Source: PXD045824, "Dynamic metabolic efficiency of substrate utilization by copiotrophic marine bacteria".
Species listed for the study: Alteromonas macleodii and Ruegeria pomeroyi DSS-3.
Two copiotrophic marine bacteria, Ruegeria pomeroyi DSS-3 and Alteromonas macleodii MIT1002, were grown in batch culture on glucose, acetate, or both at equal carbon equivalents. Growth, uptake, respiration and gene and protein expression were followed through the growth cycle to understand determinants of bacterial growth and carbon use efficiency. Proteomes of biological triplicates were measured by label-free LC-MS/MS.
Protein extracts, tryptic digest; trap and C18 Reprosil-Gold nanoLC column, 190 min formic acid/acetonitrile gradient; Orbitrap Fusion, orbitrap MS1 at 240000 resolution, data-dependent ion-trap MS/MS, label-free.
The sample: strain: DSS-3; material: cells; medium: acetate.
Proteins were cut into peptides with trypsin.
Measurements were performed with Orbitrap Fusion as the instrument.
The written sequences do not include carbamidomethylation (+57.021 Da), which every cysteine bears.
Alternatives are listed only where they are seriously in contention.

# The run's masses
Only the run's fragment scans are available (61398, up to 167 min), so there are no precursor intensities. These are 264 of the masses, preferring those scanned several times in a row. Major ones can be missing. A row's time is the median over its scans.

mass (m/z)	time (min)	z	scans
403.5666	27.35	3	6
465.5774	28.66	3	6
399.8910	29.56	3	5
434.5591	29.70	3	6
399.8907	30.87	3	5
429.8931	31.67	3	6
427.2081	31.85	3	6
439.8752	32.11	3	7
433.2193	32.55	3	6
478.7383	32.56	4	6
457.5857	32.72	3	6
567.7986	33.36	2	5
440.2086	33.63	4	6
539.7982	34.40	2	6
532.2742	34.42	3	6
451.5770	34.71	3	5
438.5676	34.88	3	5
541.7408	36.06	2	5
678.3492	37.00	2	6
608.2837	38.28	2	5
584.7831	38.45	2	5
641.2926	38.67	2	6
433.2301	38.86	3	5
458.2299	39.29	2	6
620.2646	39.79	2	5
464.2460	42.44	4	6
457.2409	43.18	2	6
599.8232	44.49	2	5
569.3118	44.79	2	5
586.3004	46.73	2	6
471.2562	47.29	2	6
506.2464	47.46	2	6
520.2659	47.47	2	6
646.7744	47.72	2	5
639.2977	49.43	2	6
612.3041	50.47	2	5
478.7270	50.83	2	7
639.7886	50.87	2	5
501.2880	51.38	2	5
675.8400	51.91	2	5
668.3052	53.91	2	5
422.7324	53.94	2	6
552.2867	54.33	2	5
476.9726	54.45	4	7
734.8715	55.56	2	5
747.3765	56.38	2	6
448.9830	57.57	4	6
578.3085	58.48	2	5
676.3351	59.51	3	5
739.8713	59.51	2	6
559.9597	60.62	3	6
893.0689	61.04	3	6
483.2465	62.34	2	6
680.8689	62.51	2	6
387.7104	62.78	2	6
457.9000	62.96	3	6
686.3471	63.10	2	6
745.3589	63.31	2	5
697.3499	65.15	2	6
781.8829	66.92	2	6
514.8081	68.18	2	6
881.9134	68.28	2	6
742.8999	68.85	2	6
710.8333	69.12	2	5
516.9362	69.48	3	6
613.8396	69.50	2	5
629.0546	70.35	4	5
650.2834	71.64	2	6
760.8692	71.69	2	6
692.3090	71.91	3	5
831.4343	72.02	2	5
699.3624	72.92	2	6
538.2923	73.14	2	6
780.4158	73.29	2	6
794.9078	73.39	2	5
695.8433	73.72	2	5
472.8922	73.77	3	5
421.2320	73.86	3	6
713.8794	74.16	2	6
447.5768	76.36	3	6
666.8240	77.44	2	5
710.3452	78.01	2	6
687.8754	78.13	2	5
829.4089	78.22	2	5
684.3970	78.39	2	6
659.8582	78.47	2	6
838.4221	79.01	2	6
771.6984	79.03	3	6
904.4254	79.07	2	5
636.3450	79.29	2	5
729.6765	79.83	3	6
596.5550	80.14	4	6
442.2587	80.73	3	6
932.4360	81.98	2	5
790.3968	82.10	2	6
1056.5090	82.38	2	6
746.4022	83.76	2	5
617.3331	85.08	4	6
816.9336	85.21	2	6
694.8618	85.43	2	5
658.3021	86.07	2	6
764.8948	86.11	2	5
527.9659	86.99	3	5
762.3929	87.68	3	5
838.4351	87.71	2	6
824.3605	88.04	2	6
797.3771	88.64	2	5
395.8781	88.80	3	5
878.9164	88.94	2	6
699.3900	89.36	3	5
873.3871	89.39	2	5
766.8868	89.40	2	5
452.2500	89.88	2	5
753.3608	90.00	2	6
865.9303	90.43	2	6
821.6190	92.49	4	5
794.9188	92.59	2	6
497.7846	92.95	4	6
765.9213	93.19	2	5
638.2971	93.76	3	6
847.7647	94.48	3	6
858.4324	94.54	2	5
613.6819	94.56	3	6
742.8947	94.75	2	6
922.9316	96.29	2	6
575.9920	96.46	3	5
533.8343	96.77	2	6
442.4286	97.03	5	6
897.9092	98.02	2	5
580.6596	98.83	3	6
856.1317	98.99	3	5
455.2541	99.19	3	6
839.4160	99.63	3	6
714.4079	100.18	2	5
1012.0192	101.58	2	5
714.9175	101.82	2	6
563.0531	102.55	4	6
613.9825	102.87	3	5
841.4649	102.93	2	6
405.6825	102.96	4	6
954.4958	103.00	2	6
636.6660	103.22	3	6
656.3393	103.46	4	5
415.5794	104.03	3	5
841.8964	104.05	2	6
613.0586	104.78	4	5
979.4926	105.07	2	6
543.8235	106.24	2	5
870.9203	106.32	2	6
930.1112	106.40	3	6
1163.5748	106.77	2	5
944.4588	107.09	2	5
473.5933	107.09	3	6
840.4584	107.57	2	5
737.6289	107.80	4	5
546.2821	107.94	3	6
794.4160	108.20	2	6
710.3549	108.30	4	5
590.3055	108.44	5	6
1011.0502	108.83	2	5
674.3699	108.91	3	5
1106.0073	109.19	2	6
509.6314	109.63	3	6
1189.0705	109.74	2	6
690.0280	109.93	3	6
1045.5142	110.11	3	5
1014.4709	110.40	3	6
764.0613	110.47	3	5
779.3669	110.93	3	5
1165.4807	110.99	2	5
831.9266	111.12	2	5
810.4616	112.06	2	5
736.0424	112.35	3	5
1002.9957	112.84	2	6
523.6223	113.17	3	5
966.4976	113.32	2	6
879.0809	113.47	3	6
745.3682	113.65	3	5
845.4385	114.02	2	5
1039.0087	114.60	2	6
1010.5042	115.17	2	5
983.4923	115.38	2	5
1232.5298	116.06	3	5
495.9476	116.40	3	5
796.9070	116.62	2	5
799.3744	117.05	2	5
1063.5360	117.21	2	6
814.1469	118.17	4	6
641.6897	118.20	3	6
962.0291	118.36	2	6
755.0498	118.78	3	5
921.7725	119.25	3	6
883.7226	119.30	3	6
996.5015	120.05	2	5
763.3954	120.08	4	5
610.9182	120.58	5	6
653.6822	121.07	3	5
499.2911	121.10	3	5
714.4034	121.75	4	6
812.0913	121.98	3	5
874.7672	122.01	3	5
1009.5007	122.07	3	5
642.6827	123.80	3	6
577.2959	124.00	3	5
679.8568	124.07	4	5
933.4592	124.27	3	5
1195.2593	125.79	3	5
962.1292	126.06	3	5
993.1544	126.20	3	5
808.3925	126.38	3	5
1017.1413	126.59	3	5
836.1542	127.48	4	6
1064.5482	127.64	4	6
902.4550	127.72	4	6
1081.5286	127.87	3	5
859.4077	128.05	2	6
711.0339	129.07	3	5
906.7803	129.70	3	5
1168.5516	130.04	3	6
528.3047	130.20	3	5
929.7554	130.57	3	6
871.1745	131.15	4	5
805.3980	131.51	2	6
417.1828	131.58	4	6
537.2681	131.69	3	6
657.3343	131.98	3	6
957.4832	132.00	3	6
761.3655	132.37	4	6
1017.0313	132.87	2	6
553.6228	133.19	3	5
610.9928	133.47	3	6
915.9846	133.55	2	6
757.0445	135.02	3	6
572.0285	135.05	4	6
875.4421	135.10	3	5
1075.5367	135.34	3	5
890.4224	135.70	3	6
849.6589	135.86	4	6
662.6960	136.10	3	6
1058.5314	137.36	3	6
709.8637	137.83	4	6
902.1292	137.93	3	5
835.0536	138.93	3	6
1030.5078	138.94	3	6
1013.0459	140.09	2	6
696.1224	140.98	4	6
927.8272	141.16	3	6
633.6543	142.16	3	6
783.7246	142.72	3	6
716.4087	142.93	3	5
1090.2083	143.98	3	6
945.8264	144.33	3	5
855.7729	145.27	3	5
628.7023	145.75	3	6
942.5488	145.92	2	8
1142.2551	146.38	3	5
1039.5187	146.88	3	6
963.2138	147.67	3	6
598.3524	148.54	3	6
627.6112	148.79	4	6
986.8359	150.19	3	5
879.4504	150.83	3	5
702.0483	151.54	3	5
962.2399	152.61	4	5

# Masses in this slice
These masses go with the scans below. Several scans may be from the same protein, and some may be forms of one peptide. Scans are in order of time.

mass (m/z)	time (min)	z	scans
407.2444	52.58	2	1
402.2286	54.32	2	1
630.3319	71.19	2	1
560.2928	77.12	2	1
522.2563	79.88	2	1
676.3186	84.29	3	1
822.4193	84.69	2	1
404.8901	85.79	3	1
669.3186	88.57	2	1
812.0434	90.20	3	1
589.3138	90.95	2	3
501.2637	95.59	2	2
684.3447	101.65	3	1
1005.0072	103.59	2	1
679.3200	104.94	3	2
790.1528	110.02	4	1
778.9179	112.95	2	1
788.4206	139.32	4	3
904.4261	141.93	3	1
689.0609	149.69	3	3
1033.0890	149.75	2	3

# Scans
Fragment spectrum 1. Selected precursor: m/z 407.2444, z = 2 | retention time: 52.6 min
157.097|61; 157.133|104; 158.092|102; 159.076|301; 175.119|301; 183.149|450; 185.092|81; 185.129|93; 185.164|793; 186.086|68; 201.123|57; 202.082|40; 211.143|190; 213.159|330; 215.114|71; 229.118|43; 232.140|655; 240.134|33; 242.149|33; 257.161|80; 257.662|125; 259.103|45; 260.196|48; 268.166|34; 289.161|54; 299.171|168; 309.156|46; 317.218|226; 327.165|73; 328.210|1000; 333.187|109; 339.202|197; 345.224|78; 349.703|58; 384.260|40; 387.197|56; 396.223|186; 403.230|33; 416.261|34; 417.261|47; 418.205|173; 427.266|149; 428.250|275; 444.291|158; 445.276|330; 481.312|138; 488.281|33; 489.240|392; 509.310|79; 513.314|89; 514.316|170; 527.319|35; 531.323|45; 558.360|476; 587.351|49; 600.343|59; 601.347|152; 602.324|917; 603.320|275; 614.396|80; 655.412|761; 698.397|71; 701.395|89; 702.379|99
Candidate peptides:
- SAPLQGLK, probability 0.99
Source protein: CAIB/BAIF family protein (SPO0820, Q5LV82)
Fragment ions:
159.08: b2
260.20: y2
299.17: LQG internal
317.22: y3
328.21: y6++
339.20: PLQ internal
396.22: PLQG internal
427.27: y4-H2O
428.25: y4-NH3
445.28: y4
509.31: PLQGL internal
558.36: y5
655.41: y6
Probably co-isolated: LVLAADGR (2+, m/z 407.74): y1 175.12, b2 213.16, y2 232.14, y4 418.21, y5 489.24, y6 602.32, y7 701.40

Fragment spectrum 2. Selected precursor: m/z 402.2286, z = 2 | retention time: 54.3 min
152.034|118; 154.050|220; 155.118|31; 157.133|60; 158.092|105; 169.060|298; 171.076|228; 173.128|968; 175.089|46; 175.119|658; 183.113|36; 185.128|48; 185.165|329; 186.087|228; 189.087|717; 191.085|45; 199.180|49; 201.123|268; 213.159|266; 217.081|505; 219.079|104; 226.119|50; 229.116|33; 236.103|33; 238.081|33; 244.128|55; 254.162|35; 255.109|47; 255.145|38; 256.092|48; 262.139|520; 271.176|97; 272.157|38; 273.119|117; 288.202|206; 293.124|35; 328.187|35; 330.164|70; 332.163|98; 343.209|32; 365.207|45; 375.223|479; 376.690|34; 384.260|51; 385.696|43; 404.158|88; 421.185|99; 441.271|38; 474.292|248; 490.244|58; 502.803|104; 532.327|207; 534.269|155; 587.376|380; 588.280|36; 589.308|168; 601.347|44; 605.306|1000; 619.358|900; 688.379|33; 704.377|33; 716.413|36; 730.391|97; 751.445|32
Candidate peptides:
- SELVLDK, probability 0.99
Source protein: CAIB/BAIF family protein (SPO0820, Q5LV82)
Fragment ions:
189.09: a2
217.08: b2
244.13: y2-H2O
262.14: y2
328.19: VLD internal
330.16: b3
375.22: y3
441.27: LVLD internal
474.29: y4
587.38: y5
716.41: y6
Probably co-isolated: TVALMDR (2+, m/z 403.21): y1 175.12, b2 201.12, y3 421.19, y4 534.27, y5 605.31, y6 704.38

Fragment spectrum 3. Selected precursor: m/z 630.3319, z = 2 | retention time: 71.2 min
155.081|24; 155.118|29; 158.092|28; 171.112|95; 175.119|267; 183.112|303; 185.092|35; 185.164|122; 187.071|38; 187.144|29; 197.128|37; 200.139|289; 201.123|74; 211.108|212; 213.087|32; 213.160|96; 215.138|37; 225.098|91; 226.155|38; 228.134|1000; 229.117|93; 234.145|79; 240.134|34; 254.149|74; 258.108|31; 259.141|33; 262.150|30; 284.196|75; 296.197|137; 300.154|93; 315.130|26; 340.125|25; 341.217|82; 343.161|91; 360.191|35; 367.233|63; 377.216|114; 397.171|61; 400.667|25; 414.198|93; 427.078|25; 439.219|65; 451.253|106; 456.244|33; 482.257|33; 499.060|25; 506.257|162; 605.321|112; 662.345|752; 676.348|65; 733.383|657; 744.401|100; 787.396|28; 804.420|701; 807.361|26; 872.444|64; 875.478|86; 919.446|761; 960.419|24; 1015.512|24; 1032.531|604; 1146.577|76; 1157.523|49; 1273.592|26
Candidate peptides:
- LNLDAAGVETTR, probability 0.99
Source protein: Mercuric reductase, putative (SPO0540, Q5LW03)
Fragment ions:
158.09: y1-NH3
175.12: y1
187.07: DA internal
200.14: a2
201.12: LD-CO internal
211.11: b2-NH3
228.13: b2
229.12: LD internal
258.11: DAA internal
259.14: y2-NH3
300.15: LDA internal
315.13: DAAG internal
341.22: b3
343.16: NLD internal
360.19: y3-NH3
377.22: y3
414.20: NLDA internal
439.22: b4-NH3
456.24: b4
506.26: y4
605.32: y5
662.35: y6
733.38: y7
787.40: y8-NH3
804.42: y8
919.45: y9
1015.51: y10-NH3
1032.53: y10
1146.58: y11

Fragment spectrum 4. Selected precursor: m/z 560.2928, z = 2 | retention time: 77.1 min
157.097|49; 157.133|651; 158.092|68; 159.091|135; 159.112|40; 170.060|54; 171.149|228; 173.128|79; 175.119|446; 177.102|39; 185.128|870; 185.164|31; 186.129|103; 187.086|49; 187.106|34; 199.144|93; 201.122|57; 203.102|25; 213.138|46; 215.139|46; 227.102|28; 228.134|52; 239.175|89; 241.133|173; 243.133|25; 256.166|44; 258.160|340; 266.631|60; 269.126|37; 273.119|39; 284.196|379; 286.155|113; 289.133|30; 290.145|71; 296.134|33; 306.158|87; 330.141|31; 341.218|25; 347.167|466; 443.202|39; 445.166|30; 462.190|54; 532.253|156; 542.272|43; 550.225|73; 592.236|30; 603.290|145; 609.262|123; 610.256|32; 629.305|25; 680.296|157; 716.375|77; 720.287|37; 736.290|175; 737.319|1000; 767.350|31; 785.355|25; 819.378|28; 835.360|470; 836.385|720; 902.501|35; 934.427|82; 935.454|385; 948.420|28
Candidate peptides:
- AIVVGAFDGDR, probability 0.99
Source protein: N-acetyltransferase domain-containing protein (SPOA0075, Q5LLF2)
Fragment ions:
157.10: VG internal
157.13: a2
158.09: y1-NH3
171.15: VV-CO internal
175.12: y1
185.13: b2
199.14: VV internal
228.13: VGA internal
256.17: VVG internal
273.12: y2-NH3
284.20: b3
290.15: y2
330.14: y3-NH3
347.17: y3
445.17: y4-NH3
462.19: y4
592.24: y5-NH3
609.26: y5
680.30: y6
720.29: y7-NH3
737.32: y7
836.39: y8
935.45: y9
Probably co-isolated: GTHFVSSSYIAPEMR (3+, m/z 561.27): b3 296.13, y2 306.16, b4 443.20, y4 532.25, b5 542.27, y5 603.29, b6 629.31, y6 716.38

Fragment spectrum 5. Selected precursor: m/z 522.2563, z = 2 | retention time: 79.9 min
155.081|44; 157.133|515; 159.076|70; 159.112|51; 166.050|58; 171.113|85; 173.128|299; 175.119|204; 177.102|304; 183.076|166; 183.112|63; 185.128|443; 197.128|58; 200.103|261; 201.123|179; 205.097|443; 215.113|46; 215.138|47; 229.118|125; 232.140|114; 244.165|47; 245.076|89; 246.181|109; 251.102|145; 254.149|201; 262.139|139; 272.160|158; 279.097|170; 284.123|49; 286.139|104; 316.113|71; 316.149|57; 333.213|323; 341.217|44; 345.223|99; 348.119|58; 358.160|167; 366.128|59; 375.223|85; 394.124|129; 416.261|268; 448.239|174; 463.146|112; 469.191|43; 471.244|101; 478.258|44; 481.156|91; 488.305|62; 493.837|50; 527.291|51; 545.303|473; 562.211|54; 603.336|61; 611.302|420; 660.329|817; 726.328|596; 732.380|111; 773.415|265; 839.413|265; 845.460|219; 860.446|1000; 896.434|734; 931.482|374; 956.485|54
Candidate peptides:
- FGLDYDSVK, probability 0.99
Source protein: CAIB/BAIF family protein (SPO0820, Q5LV82)
Fragment ions:
177.10: a2
205.10: b2
246.18: y2
286.14: GLD internal
333.21: y3
348.12: YDS-H2O internal
366.13: YDS internal
394.12: DYD internal
448.24: y4
481.16: DYDS internal
611.30: y5
726.33: y6
839.41: y7
896.43: y8
Probably co-isolated: LASLDEALGR (2+, m/z 522.79): y1 175.12, b2 185.13, y2 232.14, b3 272.16, y3 345.22, y4 416.26, y5 545.30, y6 660.33, y7 773.42, y8 860.45, y9 931.48

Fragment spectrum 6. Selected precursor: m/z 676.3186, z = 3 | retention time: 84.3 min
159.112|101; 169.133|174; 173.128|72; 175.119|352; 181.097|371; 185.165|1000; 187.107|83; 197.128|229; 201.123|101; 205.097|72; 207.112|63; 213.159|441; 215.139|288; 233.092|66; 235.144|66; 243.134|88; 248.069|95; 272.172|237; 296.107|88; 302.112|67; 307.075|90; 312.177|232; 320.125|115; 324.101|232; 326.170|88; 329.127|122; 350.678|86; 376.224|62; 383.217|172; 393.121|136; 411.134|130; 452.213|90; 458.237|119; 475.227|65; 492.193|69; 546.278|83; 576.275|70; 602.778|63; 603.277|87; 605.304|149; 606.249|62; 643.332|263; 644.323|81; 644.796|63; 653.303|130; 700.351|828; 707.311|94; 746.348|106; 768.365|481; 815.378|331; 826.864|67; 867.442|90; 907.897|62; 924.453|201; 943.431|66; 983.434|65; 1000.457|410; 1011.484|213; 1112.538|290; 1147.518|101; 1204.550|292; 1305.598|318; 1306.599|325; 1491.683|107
Candidate peptides:
- LVYCSVTGFGQDGPYAHR, probability 0.99
Source protein: CAIB/BAIF family protein (SPO0820, Q5LV82)
Fragment ions:
159.11: SV-CO internal
173.13: VT-CO internal
175.12: y1
185.17: a2
187.11: SV internal
201.12: VT internal
205.10: GF internal
213.16: b2
248.07: CS internal
296.11: YC-CO internal
312.18: y2
324.10: YC internal
350.68: y6++
376.22: b3
383.22: y3
393.12: YCS-H2O internal
411.13: YCS internal
546.28: y4
602.78: y11++
603.28: y11++ M+1
643.33: y5
644.80: y12-NH3++
653.30: y12++
700.35: y6
746.35: y14++
815.38: y7
907.90: y16++
943.43: y8
983.43: y9-NH3
1000.46: y9
1147.52: y10
1204.55: y11
1305.60: y12
1306.60: y12 M+1
1491.68: y14

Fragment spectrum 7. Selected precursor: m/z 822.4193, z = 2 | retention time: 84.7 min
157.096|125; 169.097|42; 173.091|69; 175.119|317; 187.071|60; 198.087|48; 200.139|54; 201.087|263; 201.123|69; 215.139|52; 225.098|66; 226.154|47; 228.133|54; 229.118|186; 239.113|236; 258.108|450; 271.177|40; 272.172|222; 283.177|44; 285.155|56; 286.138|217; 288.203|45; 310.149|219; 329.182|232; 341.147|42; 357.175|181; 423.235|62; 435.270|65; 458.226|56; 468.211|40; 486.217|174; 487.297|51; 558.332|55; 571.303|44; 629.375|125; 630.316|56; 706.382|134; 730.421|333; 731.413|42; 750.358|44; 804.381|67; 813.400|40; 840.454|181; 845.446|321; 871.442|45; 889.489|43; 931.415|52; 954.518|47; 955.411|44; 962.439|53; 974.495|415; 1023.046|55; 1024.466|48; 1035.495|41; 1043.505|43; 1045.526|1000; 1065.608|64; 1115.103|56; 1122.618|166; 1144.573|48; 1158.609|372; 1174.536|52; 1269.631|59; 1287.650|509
Candidate peptides:
- AEGVEIAEDTAAAQIR, probability 0.90
Source protein: Mercuric reductase, putative (SPO0540, Q5LW03)
Fragment ions:
157.10: GV internal
173.09: a2
175.12: y1
187.07: EG internal
201.09: b2
201.12: VE-CO internal
229.12: VE internal
258.11: b3
271.18: y2-NH3
286.14: EGV internal
288.20: y2
329.18: a4
357.18: b4
458.23: a5
468.21: b5-H2O
486.22: b5
487.30: y4
558.33: y5
571.30: y11-NH3++
629.38: y6
730.42: y7
813.40: parent-H2O++
845.45: y8
974.50: y9
1045.53: y10
1158.61: y11
1269.63: y12-H2O
1287.65: y12
Probably co-isolated: THALHEASDVLGLGPKPTQELPR (3+, m/z 822.77): b2 239.11, y2 272.17, b3 310.15, b4 423.24, y7 840.45, y9 1065.61, y10 1122.62

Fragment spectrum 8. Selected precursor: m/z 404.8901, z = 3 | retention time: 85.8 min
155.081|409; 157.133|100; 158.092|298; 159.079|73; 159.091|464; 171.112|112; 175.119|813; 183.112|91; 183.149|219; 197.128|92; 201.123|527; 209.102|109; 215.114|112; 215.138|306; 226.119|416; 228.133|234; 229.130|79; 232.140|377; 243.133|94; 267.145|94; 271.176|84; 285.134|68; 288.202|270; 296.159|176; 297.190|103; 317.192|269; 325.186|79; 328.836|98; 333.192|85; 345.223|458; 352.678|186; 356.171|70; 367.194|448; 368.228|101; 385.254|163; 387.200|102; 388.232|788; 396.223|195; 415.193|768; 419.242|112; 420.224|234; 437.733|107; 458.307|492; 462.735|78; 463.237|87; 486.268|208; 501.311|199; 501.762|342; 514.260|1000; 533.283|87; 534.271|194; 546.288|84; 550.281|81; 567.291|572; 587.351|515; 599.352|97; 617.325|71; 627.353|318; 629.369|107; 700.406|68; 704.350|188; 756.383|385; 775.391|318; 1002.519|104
Candidate peptides:
- LPGAVAHFSWK, probability 0.99
Source protein: N-acetyltransferase domain-containing protein (SPOA0075, Q5LLF2)
Fragment ions:
159.09: immonium W
183.15: a2
333.19: y2
352.68: y5++
367.19: y10+++
420.22: y3
437.73: y7++
501.76: y9++
550.28: y10++
567.29: y4
704.35: y5
775.39: y6
1002.52: y9
Probably co-isolated: EIAAMAGAIAAAR (3+, m/z 405.89): y1 175.12, b2 243.13, y3 317.19, y4 388.23, y5 501.31, y7 629.37, y8 700.41

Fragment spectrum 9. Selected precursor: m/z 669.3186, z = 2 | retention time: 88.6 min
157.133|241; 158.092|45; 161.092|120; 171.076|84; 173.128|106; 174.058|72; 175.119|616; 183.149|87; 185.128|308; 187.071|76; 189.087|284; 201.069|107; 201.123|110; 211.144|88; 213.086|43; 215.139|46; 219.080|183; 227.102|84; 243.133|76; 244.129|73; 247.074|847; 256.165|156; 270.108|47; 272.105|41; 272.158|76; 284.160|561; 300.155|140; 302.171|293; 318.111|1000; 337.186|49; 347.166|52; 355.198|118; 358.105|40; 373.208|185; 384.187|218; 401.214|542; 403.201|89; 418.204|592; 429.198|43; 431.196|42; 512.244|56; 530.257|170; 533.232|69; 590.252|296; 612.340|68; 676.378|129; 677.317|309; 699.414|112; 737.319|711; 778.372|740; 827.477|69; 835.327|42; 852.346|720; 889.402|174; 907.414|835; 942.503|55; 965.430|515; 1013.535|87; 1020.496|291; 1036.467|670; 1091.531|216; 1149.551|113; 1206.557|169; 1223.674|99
Candidate peptides:
- TSIALDFGDAGDR, probability 0.99
Source protein: CAIB/BAIF family protein (SPO0820, Q5LV82)
Fragment ions:
157.13: IA-CO internal
158.09: y1-NH3
161.09: a2
171.08: b2-H2O
173.13: SI-CO internal
175.12: y1
185.13: IA internal
187.07: DA internal
189.09: b2
201.12: SI internal
272.16: SIA internal
284.16: b3-H2O
300.16: ALD internal
302.17: b3
347.17: y3
355.20: b4-H2O
373.21: b4
418.20: y4
533.23: y5
590.25: y6
737.32: y7
835.33: y8-NH3
852.35: y8
965.43: y9
1036.47: y10
1149.55: y11
Probably co-isolated: MDALETFEPER (2+, m/z 669.30): b2 247.07, b3 318.11, y3 401.21, b4 431.20, y4 530.26, y6 778.37, y7 907.41, y8 1020.50, y9 1091.53, y10 1206.56

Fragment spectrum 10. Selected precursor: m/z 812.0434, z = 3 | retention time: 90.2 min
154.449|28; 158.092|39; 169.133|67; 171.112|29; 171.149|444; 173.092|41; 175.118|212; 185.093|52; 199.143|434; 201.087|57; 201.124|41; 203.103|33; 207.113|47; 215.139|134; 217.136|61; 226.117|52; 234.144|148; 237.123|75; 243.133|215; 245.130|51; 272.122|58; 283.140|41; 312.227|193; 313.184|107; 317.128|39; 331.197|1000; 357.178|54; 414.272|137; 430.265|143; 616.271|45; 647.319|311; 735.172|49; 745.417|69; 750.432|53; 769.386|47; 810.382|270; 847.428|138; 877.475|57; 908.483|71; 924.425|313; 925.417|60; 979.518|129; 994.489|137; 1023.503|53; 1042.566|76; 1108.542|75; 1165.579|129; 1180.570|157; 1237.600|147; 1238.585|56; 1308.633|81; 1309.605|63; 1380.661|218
Candidate peptides:
- VVLLEGHEMGGDCLNYGCVPSK, probability 0.90
Source protein: Mercuric reductase, putative (SPO0540, Q5LW03)
Fragment ions:
171.15: a2
185.09: PS internal
199.14: b2
215.14: LE-CO internal
234.14: y2
243.13: LE internal
312.23: b3
313.18: y3-H2O
317.13: GCV internal
331.20: y3
430.27: y4
647.32: y6
810.38: y7
877.48: b8
924.43: y8
1237.60: b12

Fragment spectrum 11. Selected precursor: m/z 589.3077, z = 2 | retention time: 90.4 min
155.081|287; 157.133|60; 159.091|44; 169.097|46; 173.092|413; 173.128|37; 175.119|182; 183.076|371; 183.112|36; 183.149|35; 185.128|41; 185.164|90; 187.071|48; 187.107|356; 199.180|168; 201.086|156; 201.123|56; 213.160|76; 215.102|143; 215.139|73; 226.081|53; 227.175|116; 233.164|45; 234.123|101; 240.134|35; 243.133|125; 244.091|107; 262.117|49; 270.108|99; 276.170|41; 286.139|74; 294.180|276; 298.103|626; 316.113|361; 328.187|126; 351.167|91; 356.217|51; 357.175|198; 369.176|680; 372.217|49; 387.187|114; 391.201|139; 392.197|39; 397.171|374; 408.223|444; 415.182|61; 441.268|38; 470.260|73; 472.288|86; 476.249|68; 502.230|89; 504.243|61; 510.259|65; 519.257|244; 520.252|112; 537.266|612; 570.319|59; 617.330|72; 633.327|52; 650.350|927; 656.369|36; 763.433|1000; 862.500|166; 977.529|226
Candidate peptides:
- EADVLIENFK, probability 0.99
Source protein: CAIB/BAIF family protein (SPO0820, Q5LV82)
Fragment ions:
173.09: a2
183.08: b2-H2O
185.16: VL-CO internal
187.07: AD internal
187.11: DV-CO internal
199.18: LI-CO internal
201.09: b2
213.16: VL internal
215.10: DV internal
215.14: IE-CO internal
226.08: EN-H2O internal
227.18: LI internal
234.12: NF-CO internal
243.13: IE internal
244.09: EN internal
262.12: NF internal
276.17: y2-H2O
286.14: ADV internal
294.18: y2
298.10: b3-H2O
316.11: b3
328.19: DVL internal
356.22: LIE internal
357.18: IEN internal
387.19: a4
391.20: y3-NH3
397.17: b4-H2O
408.22: y3
415.18: b4
441.27: DVLI internal
470.26: LIEN internal
504.24: IENF internal
510.26: b5-H2O
519.26: y4-H2O
537.27: y4
633.33: y5-NH3
650.35: y5
763.43: y6
862.50: y7
977.53: y8

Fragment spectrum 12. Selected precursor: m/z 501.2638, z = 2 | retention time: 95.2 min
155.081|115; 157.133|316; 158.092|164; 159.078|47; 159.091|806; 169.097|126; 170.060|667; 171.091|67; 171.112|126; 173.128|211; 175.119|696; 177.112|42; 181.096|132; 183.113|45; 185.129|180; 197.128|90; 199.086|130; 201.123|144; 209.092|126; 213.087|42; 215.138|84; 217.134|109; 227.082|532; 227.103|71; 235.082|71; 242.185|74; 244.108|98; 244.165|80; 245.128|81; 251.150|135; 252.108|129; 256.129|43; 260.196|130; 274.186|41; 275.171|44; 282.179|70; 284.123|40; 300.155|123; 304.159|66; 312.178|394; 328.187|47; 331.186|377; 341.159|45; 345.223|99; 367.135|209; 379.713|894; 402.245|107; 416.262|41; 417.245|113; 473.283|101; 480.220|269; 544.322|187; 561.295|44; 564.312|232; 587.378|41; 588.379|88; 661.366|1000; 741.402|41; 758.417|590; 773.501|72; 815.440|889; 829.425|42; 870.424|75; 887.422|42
Candidate peptides:
- WGPPFIER, probability 0.99
Source protein: CAIB/BAIF family protein (SPO0820, Q5LV82)
Fragment ions:
155.08: GP internal
158.09: y1-NH3
159.09: immonium W
175.12: y1
217.13: PF-CO internal
244.11: b2
245.13: PF internal
304.16: y2
331.19: y5++
341.16: b3
379.71: y6++
417.25: y3
564.31: y4
661.37: y5
758.42: y6
815.44: y7

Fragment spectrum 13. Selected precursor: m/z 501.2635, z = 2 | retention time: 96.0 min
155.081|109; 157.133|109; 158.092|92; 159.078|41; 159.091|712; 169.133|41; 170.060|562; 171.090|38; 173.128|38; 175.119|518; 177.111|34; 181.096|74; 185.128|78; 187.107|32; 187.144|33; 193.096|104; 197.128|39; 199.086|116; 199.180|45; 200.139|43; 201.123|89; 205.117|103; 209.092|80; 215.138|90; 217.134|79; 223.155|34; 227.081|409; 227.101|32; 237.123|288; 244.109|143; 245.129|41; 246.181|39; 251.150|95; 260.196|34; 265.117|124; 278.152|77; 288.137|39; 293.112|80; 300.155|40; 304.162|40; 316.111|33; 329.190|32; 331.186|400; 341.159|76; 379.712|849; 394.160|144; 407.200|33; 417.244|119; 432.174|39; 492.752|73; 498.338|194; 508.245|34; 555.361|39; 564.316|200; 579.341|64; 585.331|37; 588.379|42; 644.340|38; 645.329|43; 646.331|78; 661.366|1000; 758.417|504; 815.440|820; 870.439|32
The same precursor as scan 12. The peaks in common include that scan's y2, y3, y4, y5, y5++, y6, y6++ and y7.
Candidate peptides:
- WGPPFIER, probability 0.99
Source protein: CAIB/BAIF family protein (SPO0820, Q5LV82)
Fragment ions:
155.08: GP internal
158.09: y1-NH3
159.09: immonium W
175.12: y1
217.13: PF-CO internal
244.11: b2
245.13: PF internal
304.16: y2
331.19: y5++
341.16: b3
379.71: y6++
417.24: y3
492.75: parent-NH3++
564.32: y4
644.34: y5-NH3
661.37: y5
758.42: y6
815.44: y7

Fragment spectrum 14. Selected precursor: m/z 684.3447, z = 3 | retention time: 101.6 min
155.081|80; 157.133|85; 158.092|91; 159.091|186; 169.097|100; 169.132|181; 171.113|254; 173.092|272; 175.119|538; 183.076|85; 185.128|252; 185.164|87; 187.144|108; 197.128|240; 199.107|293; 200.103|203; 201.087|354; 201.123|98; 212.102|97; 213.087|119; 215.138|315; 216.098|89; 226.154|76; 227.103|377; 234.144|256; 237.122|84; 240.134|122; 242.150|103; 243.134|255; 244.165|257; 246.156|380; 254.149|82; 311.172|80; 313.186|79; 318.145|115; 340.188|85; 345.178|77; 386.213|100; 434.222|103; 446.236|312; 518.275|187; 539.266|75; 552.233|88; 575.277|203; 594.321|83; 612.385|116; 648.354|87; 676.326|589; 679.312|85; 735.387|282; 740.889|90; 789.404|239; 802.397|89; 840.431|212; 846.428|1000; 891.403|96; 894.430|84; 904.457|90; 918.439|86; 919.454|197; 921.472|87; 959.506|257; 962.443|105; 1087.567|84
Candidate peptides:
- ATYTDPELAQIGLTEAEAR selected as M+2, probability 0.99
Source protein: Mercuric reductase, putative (SPO0540, Q5LW03)
Fragment ions:
155.08: b2-H2O
158.09: y1-NH3
173.09: b2
175.12: y1
246.16: y2
313.19: LAQ internal
318.15: b3-H2O
340.19: PEL internal
446.24: y4
552.23: b5
575.28: y5
676.33: y6
740.89: y14-NH3++
789.40: y7
846.43: y8
891.40: b8
959.51: y9
962.44: b9
1087.57: y10

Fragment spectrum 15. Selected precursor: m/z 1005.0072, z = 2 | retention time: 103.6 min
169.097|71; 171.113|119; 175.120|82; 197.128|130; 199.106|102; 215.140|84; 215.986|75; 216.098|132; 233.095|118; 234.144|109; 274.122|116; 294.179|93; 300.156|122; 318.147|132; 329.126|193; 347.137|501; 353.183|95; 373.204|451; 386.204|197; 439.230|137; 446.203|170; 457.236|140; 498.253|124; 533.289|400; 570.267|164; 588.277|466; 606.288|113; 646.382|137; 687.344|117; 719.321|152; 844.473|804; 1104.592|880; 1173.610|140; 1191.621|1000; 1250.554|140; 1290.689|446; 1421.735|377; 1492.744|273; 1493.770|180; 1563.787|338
Candidate peptides:
- MSQVAAMVSPYPTIGEISK, probability 0.99
Source protein: Mercuric reductase, putative (SPO0540, Q5LW03)
Fragment ions:
171.11: VA internal
197.13: TI-H2O internal
199.11: PT internal
215.14: TI internal
216.10: SQ internal
234.14: y2
274.12: AAM internal
300.16: IGE internal
318.15: MVS internal
329.13: b3-H2O
347.14: b3
386.20: SQVA internal
446.20: b4
498.25: PTIGE internal
533.29: y5
570.27: b6-H2O
588.28: b6
646.38: y6
719.32: b7
844.47: y8
1104.59: y10
1173.61: y11-H2O
1191.62: y11
1290.69: y12
1421.74: y13
1492.74: y14
1563.79: y15

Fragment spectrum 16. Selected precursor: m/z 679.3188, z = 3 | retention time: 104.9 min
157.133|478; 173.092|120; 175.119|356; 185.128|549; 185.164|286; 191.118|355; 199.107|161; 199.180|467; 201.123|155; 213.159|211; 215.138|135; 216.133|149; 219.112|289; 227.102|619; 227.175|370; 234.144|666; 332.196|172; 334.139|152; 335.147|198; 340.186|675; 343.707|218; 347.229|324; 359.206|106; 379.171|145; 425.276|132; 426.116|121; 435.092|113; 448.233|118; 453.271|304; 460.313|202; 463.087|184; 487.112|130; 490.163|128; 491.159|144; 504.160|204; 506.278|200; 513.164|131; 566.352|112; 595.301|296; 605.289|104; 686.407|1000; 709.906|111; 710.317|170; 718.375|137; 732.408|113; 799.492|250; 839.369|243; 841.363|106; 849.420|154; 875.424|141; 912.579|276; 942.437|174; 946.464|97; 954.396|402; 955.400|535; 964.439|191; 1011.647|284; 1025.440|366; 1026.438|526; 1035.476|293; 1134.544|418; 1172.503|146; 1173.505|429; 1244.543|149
Candidate peptides: no peptide assigned

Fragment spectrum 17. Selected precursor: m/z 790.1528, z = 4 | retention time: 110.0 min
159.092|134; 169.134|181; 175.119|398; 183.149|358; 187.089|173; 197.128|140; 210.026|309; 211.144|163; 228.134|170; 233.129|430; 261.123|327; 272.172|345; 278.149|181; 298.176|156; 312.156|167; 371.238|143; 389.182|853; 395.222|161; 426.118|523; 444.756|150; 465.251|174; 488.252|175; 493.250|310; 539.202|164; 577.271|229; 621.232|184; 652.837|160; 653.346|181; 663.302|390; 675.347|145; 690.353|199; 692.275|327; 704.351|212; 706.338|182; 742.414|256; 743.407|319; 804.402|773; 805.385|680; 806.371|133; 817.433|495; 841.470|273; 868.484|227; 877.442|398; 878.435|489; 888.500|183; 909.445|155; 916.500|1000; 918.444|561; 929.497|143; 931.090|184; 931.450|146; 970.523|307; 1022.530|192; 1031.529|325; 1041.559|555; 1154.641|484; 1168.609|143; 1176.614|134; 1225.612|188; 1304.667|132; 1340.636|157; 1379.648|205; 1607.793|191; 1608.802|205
Candidate peptides:
- LGNAHPNIVPYQVFPVADGHIIIACGNDR, probability 0.99
Source protein: CAIB/BAIF family protein (SPO0820, Q5LV82)
Fragment ions:
175.12: y1
389.18: PYQ internal
488.25: VPYQ internal
493.25: b5
577.27: PVADGH internal
621.23: y5
652.84: b12++
692.28: y6
704.35: b7
706.34: y13++
804.40: y15++
817.43: b8
888.50: a9
916.50: b9
918.44: y8
1031.53: y9
1176.61: b11
1225.61: y11
1304.67: b12
1340.64: y12
1607.79: y15
1608.80: y15 M+1

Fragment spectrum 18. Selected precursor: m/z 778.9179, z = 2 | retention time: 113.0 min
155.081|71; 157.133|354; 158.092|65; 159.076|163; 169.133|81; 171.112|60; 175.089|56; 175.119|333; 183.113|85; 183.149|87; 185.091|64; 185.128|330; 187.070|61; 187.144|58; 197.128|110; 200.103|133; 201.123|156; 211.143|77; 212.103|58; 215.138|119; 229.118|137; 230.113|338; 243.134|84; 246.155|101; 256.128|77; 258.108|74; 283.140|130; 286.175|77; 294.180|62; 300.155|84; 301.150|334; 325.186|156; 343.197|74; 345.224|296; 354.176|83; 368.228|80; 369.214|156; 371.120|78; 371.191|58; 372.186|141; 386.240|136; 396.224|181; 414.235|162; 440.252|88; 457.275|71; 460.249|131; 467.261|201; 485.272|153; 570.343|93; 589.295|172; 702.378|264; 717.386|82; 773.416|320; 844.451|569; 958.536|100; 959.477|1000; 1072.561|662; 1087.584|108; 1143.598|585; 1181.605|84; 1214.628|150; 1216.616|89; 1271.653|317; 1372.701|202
Candidate peptides:
- ALTGAALDAALEDVAR, probability 0.99
Source protein: N-acetyltransferase domain-containing protein (SPOA0075, Q5LLF2)
Fragment ions:
157.13: a2
158.09: y1-NH3
159.08: TG internal
171.11: VA internal
175.12: y1
185.13: b2
187.07: DA internal
187.14: LT-CO internal
197.13: LT-H2O internal
200.10: GAA internal
201.12: LD-CO internal
212.10: TGA-H2O internal
215.14: LT internal
229.12: LD internal
230.11: TGA internal
243.13: LE internal
246.16: y2
258.11: DAA internal
286.18: b3
300.16: ALD internal
301.15: TGAA internal
325.19: b4-H2O
343.20: b4
345.22: y3
371.19: AALD internal
386.24: a5
396.22: b5-H2O
414.24: b5
457.28: a6
460.25: y4
467.26: b6-H2O
485.27: b6
589.30: y5
702.38: y6
773.42: y7
844.45: y8
959.48: y9
1072.56: y10
1143.60: y11
1214.63: y12
1271.65: y13
1372.70: y14

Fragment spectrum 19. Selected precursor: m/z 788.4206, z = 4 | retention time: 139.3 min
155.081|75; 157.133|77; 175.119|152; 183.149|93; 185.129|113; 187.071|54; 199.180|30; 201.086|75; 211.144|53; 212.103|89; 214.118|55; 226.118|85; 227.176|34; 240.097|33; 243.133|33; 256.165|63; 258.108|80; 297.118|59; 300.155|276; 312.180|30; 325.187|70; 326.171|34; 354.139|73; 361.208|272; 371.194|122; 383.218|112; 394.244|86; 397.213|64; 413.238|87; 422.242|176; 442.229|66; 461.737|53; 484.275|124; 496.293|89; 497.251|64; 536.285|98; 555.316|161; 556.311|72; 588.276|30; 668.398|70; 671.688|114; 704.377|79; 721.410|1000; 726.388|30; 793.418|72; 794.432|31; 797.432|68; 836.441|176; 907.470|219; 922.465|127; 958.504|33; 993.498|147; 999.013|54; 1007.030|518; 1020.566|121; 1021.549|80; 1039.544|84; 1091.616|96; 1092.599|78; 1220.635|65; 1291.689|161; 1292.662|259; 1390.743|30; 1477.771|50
Candidate peptides:
- ADLLAALEQGGVPGGPINSVAEALADPQIAHR, probability 0.99
Source protein: CAIB/BAIF family protein (SPO0820, Q5LV82)
Fragment ions:
155.08: PG internal
157.13: LA-CO internal
175.12: y1
183.15: PI-CO internal
185.13: LA internal
187.07: b2
199.18: LL-CO internal
201.09: AE internal
211.14: PI internal
212.10: PGG internal
214.12: GGV internal
226.12: PQ internal
227.18: LL internal
240.10: EQ-H2O internal
243.13: LE internal
256.17: LAA internal
258.11: EQ internal
300.16: b3
312.18: y2
325.19: PIN internal
361.21: y6++
371.19: LEQ internal
383.22: y3
413.24: b4
422.24: PGGPI internal
442.23: ALEQ internal
484.28: b5
496.29: y4
536.29: PGGPIN internal
555.32: b6
668.40: b7
671.69: y20+++
704.38: y6-NH3
721.41: y6
797.43: b8
836.44: y7
907.47: y8
958.50: y19++
1007.03: y20++
1020.57: y9
1021.55: b11-H2O
1039.54: b11
1220.64: y11
1291.69: y12
1292.66: b14
1390.74: y13
1477.77: y14

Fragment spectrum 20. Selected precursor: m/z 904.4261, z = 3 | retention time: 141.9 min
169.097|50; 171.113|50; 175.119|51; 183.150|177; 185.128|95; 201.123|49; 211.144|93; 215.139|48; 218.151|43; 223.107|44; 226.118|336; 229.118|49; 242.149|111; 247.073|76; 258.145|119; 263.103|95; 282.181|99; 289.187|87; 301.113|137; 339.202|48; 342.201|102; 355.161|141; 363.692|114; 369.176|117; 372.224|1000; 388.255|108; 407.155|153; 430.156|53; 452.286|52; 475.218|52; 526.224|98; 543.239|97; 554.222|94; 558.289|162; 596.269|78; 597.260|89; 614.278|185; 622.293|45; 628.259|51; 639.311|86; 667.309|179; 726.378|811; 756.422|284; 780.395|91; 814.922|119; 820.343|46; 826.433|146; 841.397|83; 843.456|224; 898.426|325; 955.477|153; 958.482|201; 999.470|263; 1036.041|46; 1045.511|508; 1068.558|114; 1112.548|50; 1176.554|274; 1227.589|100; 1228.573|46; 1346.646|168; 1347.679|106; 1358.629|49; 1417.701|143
Candidate peptides:
- AGYDFLIQGMSGIMDLTGDPAGEPQK, probability 0.99
Source protein: CAIB/BAIF family protein (SPO0820, Q5LV82)
Fragment ions:
226.12: PAG internal
258.15: y2-NH3
355.16: EPQ internal
363.69: y7++
372.22: y3
407.16: b4
554.22: b5
558.29: y5
639.31: a6
667.31: b6
726.38: y7
780.40: b7
841.40: y8
898.43: y9
999.47: y10
1112.55: y11
1227.59: y12
1358.63: y13

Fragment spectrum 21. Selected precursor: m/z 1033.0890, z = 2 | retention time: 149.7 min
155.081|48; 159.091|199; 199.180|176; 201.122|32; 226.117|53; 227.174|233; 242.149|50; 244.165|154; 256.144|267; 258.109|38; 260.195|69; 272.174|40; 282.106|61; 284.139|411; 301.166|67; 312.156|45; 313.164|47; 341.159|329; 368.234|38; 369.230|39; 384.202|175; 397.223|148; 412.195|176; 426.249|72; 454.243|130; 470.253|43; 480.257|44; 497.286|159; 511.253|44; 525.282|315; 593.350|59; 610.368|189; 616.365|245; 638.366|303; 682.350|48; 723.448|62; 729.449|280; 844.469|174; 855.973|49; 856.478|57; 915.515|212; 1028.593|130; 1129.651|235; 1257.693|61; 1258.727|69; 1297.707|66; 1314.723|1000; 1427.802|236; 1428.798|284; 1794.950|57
Candidate peptides:
- ILAGPWIGQTLADLGAEVLK, probability 0.99
Source protein: CAIB/BAIF family protein (SPO0820, Q5LV82)
Fragment ions:
155.08: GP internal
159.09: immonium W
199.18: a2
226.12: AGP internal
227.17: b2
242.15: LAG internal
256.14: PW-CO internal
258.11: GAE internal
260.20: y2
284.14: PW internal
341.16: GPW internal
397.22: PWI internal
412.20: AGPW internal
454.24: GPWI internal
610.37: a6
616.37: y6
638.37: b6
729.45: y7
844.47: y8
855.97: y16++
856.48: y16++ M+1
915.52: y9
1028.59: y10
1129.65: y11
1257.69: y12
1297.71: y13-NH3
1314.72: y13
1427.80: y14
1428.80: y14 M+1

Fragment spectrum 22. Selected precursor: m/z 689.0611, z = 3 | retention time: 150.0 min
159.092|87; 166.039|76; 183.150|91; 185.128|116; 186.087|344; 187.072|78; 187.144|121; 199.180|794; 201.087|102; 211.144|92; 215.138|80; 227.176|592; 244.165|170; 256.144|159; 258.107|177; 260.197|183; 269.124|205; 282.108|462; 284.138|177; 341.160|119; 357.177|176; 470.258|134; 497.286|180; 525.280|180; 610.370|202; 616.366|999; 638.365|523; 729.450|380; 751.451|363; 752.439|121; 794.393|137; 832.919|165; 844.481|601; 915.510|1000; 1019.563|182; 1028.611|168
Same neutral mass as scan 21, in a different charge state and at about the same time. Recurring here: scan 21's b2, b6, y2, y6, y7, y8, y9 and y10.
Candidate peptides:
- ILAGPWIGQTLADLGAEVLK, probability 0.90
Source protein: CAIB/BAIF family protein (SPO0820, Q5LV82)
Fragment ions:
159.09: immonium W
185.13: LA internal
186.09: GQ internal
187.07: AD internal
187.14: TL-CO internal
199.18: a2
201.09: AE internal
215.14: TL internal
227.18: b2
256.14: PW-CO internal
258.11: GAE internal
260.20: y2
284.14: PW internal
341.16: GPW internal
357.18: ADLG internal
610.37: a6
616.37: y6
638.37: b6
729.45: y7
751.45: b7
844.48: y8
915.51: y9
1019.56: b10-H2O
1028.61: y10

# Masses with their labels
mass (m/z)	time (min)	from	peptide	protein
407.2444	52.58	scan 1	SAPLQGLK	CAIB/BAIF family protein (Q5LV82)
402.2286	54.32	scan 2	SELVLDK	CAIB/BAIF family protein (Q5LV82)
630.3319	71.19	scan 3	LNLDAAGVETTR	Mercuric reductase, putative (Q5LW03)
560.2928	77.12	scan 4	AIVVGAFDGDR	N-acetyltransferase domain-containing protein (Q5LLF2)
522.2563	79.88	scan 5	FGLDYDSVK	CAIB/BAIF family protein (Q5LV82)
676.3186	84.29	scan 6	LVYCSVTGFGQDGPYAHR	CAIB/BAIF family protein (Q5LV82)
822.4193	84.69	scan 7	AEGVEIAEDTAAAQIR	Mercuric reductase, putative (Q5LW03)
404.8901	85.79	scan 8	LPGAVAHFSWK	N-acetyltransferase domain-containing protein (Q5LLF2)
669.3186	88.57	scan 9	TSIALDFGDAGDR	CAIB/BAIF family protein (Q5LV82)
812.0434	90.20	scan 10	VVLLEGHEMGGDCLNYGCVPSK	Mercuric reductase, putative (Q5LW03)
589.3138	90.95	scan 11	EADVLIENFK	CAIB/BAIF family protein (Q5LV82)
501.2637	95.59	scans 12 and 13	WGPPFIER	CAIB/BAIF family protein (Q5LV82)
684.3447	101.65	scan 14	ATYTDPELAQIGLTEAEAR selected as M+2	Mercuric reductase, putative (Q5LW03)
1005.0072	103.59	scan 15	MSQVAAMVSPYPTIGEISK	Mercuric reductase, putative (Q5LW03)
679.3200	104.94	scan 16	no label	-
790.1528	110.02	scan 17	LGNAHPNIVPYQVFPVADGHIIIACGNDR	CAIB/BAIF family protein (Q5LV82)
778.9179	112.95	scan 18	ALTGAALDAALEDVAR	N-acetyltransferase domain-containing protein (Q5LLF2)
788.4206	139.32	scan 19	ADLLAALEQGGVPGGPINSVAEALADPQIAHR	CAIB/BAIF family protein (Q5LV82)
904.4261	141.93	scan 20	AGYDFLIQGMSGIMDLTGDPAGEPQK	CAIB/BAIF family protein (Q5LV82)
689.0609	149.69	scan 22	ILAGPWIGQTLADLGAEVLK	CAIB/BAIF family protein (Q5LV82)
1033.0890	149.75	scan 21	ILAGPWIGQTLADLGAEVLK	CAIB/BAIF family protein (Q5LV82)

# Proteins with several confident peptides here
- Scans 1, 2, 5, 6, 9, 11, 12, 13, 17, 19, 20, 21 and 22: 11 peptides of CAIB/BAIF family protein (SPO0820, Q5LV82). These scans cover residues 2-9, 16-35, 47-54, 71-83, 92-101, 108-116, 122-165, 228-256, 303-334 and 355-361 of its 370 residues.
- Scans 3, 7, 10, 14 and 15: 5 peptides of Mercuric reductase, putative (SPO0540, Q5LW03). These scans cover residues 31-52, 222-237, 271-282, 341-359 and 425-443 of its 472 residues.
- Scans 4, 8 and 18: 3 peptides of N-acetyltransferase domain-containing protein (SPOA0075, Q5LLF2). These scans cover residues 9-24, 57-67 and 168-178 of its 197 residues.